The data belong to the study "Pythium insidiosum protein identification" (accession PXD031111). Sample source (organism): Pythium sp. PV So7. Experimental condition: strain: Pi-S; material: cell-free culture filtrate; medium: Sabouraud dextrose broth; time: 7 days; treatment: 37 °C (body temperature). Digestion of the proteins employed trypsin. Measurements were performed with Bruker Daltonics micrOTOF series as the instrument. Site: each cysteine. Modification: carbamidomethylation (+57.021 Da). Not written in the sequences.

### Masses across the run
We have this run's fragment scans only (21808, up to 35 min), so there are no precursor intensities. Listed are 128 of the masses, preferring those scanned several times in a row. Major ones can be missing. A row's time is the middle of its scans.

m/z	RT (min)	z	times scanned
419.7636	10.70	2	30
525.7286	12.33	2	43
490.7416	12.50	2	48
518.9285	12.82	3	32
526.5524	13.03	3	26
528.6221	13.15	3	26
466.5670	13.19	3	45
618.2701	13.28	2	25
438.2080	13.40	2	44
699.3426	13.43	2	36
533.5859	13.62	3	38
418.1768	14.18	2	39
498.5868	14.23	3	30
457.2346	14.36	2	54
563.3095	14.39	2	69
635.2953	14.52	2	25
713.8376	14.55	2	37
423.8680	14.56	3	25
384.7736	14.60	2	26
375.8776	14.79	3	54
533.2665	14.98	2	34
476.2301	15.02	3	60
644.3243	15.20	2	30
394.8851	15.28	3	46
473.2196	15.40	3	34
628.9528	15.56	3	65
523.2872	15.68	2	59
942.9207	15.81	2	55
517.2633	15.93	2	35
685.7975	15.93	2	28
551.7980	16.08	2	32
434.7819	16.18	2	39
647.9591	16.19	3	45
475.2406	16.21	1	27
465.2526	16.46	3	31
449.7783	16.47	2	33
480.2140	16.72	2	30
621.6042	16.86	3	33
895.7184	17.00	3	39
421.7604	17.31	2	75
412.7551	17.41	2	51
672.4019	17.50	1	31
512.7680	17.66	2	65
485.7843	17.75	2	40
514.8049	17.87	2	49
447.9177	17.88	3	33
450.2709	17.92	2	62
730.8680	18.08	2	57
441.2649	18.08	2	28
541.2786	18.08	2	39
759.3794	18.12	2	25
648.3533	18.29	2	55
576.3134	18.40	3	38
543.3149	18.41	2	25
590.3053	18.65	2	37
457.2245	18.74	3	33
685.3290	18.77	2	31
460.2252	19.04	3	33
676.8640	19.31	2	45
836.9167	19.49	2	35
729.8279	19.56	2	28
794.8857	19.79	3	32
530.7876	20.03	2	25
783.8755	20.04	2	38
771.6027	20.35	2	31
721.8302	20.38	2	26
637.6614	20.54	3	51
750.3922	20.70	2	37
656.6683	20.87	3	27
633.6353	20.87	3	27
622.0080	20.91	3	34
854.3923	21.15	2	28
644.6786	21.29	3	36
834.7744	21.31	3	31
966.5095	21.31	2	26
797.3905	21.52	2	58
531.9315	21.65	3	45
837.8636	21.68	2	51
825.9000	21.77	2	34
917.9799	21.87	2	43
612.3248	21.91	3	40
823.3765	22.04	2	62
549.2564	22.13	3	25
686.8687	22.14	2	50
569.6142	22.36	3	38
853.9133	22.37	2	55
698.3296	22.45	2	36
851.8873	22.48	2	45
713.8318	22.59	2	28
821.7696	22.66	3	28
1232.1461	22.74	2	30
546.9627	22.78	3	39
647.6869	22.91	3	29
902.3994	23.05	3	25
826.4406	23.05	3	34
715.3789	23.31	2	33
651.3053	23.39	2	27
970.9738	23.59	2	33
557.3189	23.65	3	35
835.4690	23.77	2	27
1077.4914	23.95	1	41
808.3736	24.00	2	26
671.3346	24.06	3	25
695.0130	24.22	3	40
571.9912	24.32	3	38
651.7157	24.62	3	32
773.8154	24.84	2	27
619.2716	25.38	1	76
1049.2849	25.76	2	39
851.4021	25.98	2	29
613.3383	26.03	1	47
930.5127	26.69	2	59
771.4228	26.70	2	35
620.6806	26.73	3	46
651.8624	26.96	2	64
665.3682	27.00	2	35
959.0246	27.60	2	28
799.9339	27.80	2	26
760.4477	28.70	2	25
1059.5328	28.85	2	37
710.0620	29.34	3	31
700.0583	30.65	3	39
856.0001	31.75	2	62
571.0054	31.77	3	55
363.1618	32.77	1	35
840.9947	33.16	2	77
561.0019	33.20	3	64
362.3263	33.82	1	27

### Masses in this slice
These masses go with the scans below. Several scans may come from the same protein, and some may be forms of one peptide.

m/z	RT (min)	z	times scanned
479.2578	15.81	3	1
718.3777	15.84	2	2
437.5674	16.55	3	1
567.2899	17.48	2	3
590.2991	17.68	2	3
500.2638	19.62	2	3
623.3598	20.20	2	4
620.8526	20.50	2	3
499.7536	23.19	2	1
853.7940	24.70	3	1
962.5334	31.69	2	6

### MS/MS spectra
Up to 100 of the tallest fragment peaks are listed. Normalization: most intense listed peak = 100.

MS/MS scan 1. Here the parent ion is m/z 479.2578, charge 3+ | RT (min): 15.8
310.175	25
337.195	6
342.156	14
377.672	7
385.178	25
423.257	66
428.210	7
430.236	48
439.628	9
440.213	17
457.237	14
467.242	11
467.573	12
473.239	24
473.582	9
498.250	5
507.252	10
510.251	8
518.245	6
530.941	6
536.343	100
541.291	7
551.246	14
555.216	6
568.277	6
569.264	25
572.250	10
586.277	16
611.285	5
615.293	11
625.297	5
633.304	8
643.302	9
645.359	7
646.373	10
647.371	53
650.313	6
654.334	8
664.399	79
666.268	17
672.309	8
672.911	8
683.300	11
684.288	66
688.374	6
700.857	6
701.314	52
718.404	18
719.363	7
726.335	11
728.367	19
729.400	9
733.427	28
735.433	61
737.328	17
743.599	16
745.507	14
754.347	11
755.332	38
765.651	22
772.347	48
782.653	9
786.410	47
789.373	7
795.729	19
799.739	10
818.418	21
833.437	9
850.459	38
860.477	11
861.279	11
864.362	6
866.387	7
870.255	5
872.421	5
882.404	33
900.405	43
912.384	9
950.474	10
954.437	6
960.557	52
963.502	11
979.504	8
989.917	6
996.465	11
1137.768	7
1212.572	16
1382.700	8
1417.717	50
Marked peaks: y2 +YK = 310.18 | y3 +L = 423.26 | y4 +L = 536.34 | y5 +Q = 664.40 | y6 +A = 735.43 | y7 +D = 850.46 | y8 +E = 979.50 | y11^2+ +KAE = 654.33 | b4 = 457.24 | b5 +E = 586.28 | b6 +D = 701.31 | b7 +A = 772.35 | b8 +Q = 900.41 | b9^2+ +L = 507.25 | y5-NH3 = 647.37 | y6-NH3 = 718.40 | y7-NH3 = 833.44 | b4-NH3 = 440.21 | b5-H2O = 568.28 | b5-NH3 = 569.26 | b6-H2O = 683.30 | b6-NH3 = 684.29 | b6-H2O^2+ = 342.16 | b7-H2O = 754.35 | b7-NH3 = 755.33 | b7-H2O^2+ = 377.67 | b8-H2O = 882.40 | b9-NH3 = 996.47 | b9-H2O^2+ = 498.25 | precursor-H2O^3+ = 473.24 | precursor-NH3^3+ = 473.58 | int(DAQL) = 428.21
Hits:
1. QKAEEDAQLLYK, very high
Source protein: Annexin (P43SY_001943, A0AAD5LT56, Pythium insidiosum)

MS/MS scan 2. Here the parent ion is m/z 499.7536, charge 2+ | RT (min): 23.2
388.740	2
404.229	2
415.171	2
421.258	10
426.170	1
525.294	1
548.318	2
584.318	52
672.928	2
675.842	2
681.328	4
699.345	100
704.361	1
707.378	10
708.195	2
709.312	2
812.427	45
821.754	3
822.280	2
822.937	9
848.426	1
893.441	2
Marked peaks: y3 +FVR = 421.26 | y4 +Y = 584.32 | y5 +D = 699.35 | y6 +L = 812.43 | y3-NH3 = 404.23 | y5-H2O = 681.33
Hits:
1. DALDYFVR, very high
Source protein: Annexin (P43SY_001943, A0AAD5LT56, Pythium insidiosum)

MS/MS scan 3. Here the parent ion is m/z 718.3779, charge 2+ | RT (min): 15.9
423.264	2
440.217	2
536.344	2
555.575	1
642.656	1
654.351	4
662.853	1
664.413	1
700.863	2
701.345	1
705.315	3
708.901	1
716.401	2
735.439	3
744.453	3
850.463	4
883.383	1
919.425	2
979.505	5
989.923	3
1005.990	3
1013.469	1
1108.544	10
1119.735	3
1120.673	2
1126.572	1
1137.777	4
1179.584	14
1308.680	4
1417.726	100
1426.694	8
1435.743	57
The same neutral mass as scan 1, at another charge and at about the same time. The peaks in common include that scan's y3, y4, y5, y6, y7 and y8.
Marked peaks: y3 +LYK = 423.26 | y4 +L = 536.34 | y5 +Q = 664.41 | y6 +A = 735.44 | y7 +D = 850.46 | y8 +E = 979.51 | y9 +E = 1108.54 | y10 +A = 1179.58 | y11^2+ +K = 654.35 | b10 = 1126.57 | b4-NH3 = 440.22 | b8-NH3 = 883.38 | precursor = 1435.74
Hits:
1. QKAEEDAQLLYK, very high
Source protein: Annexin (P43SY_001943, A0AAD5LT56, Pythium insidiosum)

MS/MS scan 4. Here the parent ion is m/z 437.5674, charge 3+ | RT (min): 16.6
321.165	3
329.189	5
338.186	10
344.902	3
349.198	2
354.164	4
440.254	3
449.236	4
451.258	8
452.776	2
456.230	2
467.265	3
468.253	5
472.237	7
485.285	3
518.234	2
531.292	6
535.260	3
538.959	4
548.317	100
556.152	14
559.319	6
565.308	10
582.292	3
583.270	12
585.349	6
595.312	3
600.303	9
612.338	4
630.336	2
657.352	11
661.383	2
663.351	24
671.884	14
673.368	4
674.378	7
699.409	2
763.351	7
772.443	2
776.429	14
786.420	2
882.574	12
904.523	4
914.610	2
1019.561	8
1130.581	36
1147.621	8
Marked peaks: y2 +YR = 338.19 | y3 +I = 451.26 | y4 +P = 548.32 | y5 +D = 663.35 | y6 +I = 776.43 | y7 +K = 904.52 | y8 +D = 1019.56 | y9 +Q = 1147.62 | b4 = 535.26 | b6 +ID = 763.35 | y4-NH3 = 531.29 | y9-NH3 = 1130.58 | y9-H2O^2+ = 565.31 | b4-NH3 = 518.23 | b5-H2O = 630.34
Hits:
1. YQDKIDPIYR, very high
Source protein: Annexin (P43SY_001943, A0AAD5LT56, Pythium insidiosum)

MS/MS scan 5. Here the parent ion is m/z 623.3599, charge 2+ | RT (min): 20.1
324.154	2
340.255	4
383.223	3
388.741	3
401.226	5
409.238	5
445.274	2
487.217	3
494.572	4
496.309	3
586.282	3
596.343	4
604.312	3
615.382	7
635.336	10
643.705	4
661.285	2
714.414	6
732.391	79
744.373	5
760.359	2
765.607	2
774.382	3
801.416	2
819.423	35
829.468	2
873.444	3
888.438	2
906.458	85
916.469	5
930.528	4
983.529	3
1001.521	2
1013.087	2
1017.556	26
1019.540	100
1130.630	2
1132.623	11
Marked peaks: y3 +YVK = 409.24 | y5 +PE = 635.34 | y6 +P = 732.39 | y7 +S = 819.42 | y8 +S = 906.46 | y9 +L = 1019.54 | y10 +L = 1132.62 | b3 +ILL = 340.26 | y7-H2O = 801.42 | y8-H2O = 888.44 | y9-H2O = 1001.52 | b5-H2O = 496.31 | int(PPE) = 324.15 | int(PPEY) = 487.22 | int(PPEYV) = 586.28
Hits:
1. ILLSSPPEYVK, very high
Source protein: Annexin (P43SY_001943, A0AAD5LT56, Pythium insidiosum)

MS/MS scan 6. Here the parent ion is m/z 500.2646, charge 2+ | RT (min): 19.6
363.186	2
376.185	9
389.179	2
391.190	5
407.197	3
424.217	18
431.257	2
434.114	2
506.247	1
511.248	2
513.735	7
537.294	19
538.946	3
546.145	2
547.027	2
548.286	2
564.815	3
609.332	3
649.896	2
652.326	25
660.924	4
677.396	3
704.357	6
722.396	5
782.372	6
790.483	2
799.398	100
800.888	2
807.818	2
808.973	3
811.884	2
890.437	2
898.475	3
Marked peaks: y3 +YNK = 424.22 | y4 +I = 537.29 | y5 +D = 652.33 | y6 +F = 799.40 | y7 +V = 898.48 | y3-NH3 = 407.20 | y6-NH3 = 782.37 | int(FDI) = 376.19
Hits:
1. TVFDIYNK, very high
Source protein: Annexin (P43SY_001943, A0AAD5LT56, Pythium insidiosum)

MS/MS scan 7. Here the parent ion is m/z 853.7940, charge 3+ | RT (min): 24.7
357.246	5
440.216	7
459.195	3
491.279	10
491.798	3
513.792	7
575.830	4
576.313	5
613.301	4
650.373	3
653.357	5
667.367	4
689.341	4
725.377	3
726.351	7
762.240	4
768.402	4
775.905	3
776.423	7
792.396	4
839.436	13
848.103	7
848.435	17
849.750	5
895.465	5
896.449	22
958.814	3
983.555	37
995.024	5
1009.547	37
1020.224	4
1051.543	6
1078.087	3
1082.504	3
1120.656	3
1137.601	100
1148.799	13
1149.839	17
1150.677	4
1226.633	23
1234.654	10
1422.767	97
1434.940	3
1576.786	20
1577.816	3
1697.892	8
Marked peaks: y3 +PIK = 357.25 | y8 = 983.56 | y10 +NE = 1226.63 | y12 +PV = 1422.77 | y13^2+ +Q = 775.91 | b4 = 459.20 | b7 +PAV = 726.35 | b8 +L = 839.44 | b9 +G = 896.45 | b10 +L = 1009.55 | b11 +Q = 1137.60 | b12 +P = 1234.65 | b13^2+ +V = 667.37 | b15 +NE = 1576.79 | b19^2+ = 1051.54 | precursor-NH3^3+ = 848.10 | precursor-NH3^3+ M+1 = 848.44
Hits:
1. YASHPAVLGLQPVNEPWELTPIK, very high
Source protein: Exo-1,3-beta glucanase (PinsEXO1, A0A0K2QQC1, Pythium insidiosum)

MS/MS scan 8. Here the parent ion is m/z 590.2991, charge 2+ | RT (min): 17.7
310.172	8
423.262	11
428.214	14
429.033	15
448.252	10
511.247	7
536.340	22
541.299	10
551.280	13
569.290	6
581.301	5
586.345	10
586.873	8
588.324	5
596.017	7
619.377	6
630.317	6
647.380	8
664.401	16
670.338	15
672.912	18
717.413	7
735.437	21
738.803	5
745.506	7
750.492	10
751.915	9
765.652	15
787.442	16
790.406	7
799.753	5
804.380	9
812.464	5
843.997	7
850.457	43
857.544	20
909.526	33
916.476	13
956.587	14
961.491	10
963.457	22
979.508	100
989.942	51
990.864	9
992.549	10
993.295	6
Against scan 3, the neutral mass is about 256.16 Da lighter. Shared peaks include scan 3's y3, y4, y5, y6, y7 and y8.
Marked peaks: y2 +YK = 310.17 | y3 +L = 423.26 | y4 +L = 536.34 | y5 +Q = 664.40 | y6 +A = 735.44 | y7 +D = 850.46 | y8 +E = 979.51 | y5-NH3 = 647.38 | y8-H2O = 961.49 | precursor-H2O^2+ = 581.30 | int(DAQL) = 428.21
Hits:
1. AEEDAQLLYK, very high
Source protein: Annexin (P43SY_001943, A0AAD5LT56, Pythium insidiosum)

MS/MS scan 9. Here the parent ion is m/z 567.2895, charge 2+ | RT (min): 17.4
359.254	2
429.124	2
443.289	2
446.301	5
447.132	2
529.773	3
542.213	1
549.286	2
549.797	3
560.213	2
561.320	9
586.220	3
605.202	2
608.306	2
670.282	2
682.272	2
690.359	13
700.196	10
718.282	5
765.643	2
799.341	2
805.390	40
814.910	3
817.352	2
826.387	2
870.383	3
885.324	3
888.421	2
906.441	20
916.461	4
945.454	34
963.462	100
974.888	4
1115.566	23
Marked peaks: y4 = 446.30 | y5 +D = 561.32 | y6 +E = 690.36 | y7 +D = 805.39 | y8 +T = 906.44 | y9 +G = 963.46 | y8-H2O = 888.42 | y9-H2O = 945.45 | y10-H2O^2+ = 529.77 | b9-H2O = 870.38 | int(DEDS) = 447.13
Hits:
1. GLGTDEDSLVK, very high
Source protein: Annexin (P43SY_001943, A0AAD5LT56, Pythium insidiosum)

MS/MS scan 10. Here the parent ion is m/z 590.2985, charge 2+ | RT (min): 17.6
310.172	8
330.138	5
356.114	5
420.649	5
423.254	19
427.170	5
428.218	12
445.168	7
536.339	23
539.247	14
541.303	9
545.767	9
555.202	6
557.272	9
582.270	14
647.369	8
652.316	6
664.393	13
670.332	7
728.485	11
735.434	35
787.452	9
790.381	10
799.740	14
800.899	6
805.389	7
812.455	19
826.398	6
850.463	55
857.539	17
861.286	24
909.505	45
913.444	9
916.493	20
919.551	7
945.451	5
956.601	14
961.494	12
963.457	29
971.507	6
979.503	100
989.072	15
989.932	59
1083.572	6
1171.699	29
The same precursor as scan 8 and at about the same time. Recurring here: that scan's y2, y3, y4, y5, y6, y7 and y8.
Marked peaks: y2 +YK = 310.17 | y3 +L = 423.25 | y4 +L = 536.34 | y5 +Q = 664.39 | y6 +A = 735.43 | y7 +D = 850.46 | y8 +E = 979.50 | y5-NH3 = 647.37 | y8-H2O = 961.49 | y9-H2O^2+ = 545.77
Hits:
1. AEEDAQLLYK, very high
Source protein: Annexin (P43SY_001943, A0AAD5LT56, Pythium insidiosum)

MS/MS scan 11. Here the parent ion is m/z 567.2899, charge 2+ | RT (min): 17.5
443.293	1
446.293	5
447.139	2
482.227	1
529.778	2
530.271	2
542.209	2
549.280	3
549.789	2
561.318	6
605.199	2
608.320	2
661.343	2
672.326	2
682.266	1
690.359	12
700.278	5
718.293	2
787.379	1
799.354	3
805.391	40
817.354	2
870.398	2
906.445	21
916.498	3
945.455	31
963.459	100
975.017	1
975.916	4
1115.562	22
The same precursor as scan 9 and at about the same time. The peaks in common include that scan's y4, y5, y6, y7, y8 and y9.
Marked peaks: y4 = 446.29 | y5 +D = 561.32 | y6 +E = 690.36 | y7 +D = 805.39 | y8 +T = 906.45 | y9 +G = 963.46 | y9^2+ = 482.23 | y7-H2O = 787.38 | y9-H2O = 945.46 | y10-H2O^2+ = 529.78 | y10-NH3^2+ = 530.27 | b9-H2O = 870.40
Hits:
1. GLGTDEDSLVK, very high
Source protein: Annexin (P43SY_001943, A0AAD5LT56, Pythium insidiosum)

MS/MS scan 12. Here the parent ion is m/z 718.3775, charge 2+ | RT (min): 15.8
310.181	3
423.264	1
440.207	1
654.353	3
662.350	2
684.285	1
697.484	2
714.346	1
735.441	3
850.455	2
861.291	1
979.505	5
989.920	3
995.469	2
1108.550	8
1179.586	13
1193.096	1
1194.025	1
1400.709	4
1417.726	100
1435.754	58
The same precursor as scan 3 and at about the same time. Recurring here: that scan's y3, y6, y7, y8, y9, y10 and y11^2+.
Marked peaks: y2 +YK = 310.18 | y3 +L = 423.26 | y6 +AQL = 735.44 | y7 +D = 850.46 | y8 +E = 979.51 | y9 +E = 1108.55 | y10 +A = 1179.59 | y11^2+ +K = 654.35 | b4-NH3 = 440.21 | b6-NH3 = 684.29 | b9-H2O = 995.47
Hits:
1. QKAEEDAQLLYK, very high
Source protein: Annexin (P43SY_001943, A0AAD5LT56, Pythium insidiosum)

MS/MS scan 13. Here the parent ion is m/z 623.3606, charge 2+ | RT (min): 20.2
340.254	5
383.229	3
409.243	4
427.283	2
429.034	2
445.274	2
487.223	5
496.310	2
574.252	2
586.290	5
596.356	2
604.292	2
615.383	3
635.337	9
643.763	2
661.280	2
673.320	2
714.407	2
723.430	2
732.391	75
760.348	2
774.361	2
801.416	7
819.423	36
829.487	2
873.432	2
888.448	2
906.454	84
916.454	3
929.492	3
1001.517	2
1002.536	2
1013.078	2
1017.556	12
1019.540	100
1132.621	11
The same precursor as scan 5 and at about the same time. Shared peaks include scan 5's b3, y3, y5, y6, y7, y8, y9 and y10.
Marked peaks: y3 +YVK = 409.24 | y5 +PE = 635.34 | y6 +P = 732.39 | y7 +S = 819.42 | y8 +S = 906.45 | y9 +L = 1019.54 | y10 +L = 1132.62 | b3 +ILL = 340.25 | y7-H2O = 801.42 | y8-H2O = 888.45 | y9-H2O = 1001.52 | b5-H2O = 496.31
Hits:
1. ILLSSPPEYVK, very high
Source protein: Annexin (P43SY_001943, A0AAD5LT56, Pythium insidiosum)

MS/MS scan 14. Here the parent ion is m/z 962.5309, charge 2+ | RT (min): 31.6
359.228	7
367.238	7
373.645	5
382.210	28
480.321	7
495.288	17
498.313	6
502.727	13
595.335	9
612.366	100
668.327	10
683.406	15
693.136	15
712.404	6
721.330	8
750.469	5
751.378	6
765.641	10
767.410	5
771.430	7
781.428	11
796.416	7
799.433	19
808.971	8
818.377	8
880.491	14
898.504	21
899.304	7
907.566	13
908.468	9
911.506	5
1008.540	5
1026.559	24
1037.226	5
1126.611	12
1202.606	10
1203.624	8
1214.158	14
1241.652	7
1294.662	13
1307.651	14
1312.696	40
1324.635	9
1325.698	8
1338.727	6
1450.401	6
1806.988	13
Marked peaks: none
Hits: unknown

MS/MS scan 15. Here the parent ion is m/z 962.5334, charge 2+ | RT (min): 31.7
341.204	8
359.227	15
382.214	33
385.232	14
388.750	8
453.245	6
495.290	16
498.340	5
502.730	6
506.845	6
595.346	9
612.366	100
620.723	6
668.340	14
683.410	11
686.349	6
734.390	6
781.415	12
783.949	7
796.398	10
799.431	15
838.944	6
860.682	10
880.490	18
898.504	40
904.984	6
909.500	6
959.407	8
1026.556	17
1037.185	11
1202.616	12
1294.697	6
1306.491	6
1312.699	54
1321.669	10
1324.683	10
Marked peaks: none
Hits: no reliable match

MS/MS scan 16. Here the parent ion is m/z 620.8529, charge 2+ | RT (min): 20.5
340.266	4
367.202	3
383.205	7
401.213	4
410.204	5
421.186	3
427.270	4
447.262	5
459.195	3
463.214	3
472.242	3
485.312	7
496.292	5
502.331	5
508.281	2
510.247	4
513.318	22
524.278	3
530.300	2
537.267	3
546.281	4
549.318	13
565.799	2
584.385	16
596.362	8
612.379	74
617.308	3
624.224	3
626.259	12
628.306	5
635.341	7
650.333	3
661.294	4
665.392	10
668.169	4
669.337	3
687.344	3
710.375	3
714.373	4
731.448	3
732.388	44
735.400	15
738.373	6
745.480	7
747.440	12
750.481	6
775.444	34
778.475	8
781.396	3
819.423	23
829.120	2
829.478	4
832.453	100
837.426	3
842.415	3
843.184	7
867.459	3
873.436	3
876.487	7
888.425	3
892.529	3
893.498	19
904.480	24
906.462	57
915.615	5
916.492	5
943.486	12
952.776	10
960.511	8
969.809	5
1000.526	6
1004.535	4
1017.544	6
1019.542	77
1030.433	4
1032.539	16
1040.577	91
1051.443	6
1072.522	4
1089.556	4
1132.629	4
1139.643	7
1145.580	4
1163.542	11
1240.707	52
Relative to scan 6, the neutral mass is about 241.18 Da heavier. Moved by the same mass: that scan's y3 to 665.39 (y5 here), y4 to 778.48 (y6 here), y5 to 893.50 (y7 here), y6 to 1040.58 (y8 here), y7 to 1139.64 (y9 here).
Marked peaks: y4 = 502.33 | y5 +Y = 665.39 | y6 +I = 778.48 | y7 +D = 893.50 | y7^2+ = 447.26 | y8 +F = 1040.58 | y9 +V = 1139.64 | b4 = 463.21 | y4-NH3 = 485.31 | y7-NH3 = 876.49
Hits:
1. TVFDIYNKIK, very high
Source protein: Annexin (P43SY_001943, A0AAD5LT56, Pythium insidiosum)

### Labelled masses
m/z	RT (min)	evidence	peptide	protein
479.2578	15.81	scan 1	QKAEEDAQLLYK	Annexin (A0AAD5LT56)
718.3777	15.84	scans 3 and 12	QKAEEDAQLLYK	Annexin (A0AAD5LT56)
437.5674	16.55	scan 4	YQDKIDPIYR	Annexin (A0AAD5LT56)
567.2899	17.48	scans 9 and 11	GLGTDEDSLVK	Annexin (A0AAD5LT56)
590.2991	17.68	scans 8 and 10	AEEDAQLLYK	Annexin (A0AAD5LT56)
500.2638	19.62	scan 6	TVFDIYNK	Annexin (A0AAD5LT56)
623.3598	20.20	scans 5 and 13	ILLSSPPEYVK	Annexin (A0AAD5LT56)
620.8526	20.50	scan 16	TVFDIYNKIK	Annexin (A0AAD5LT56)
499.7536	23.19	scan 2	DALDYFVR	Annexin (A0AAD5LT56)
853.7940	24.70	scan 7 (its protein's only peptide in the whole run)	YASHPAVLGLQPVNEPWELTPIK	PinsEXO1 (rests on one peptide)
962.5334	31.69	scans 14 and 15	no label	-

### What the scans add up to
- Scans 1, 2, 3, 4, 5, 6, 8, 9, 10, 11, 12, 13 and 16: 8 peptides of Annexin (P43SY_001943, A0AAD5LT56, Pythium insidiosum). These scans cover residues 8-17, 37-47, 179-190, 206-216, 244-251 and 288-297 of its 332 residues.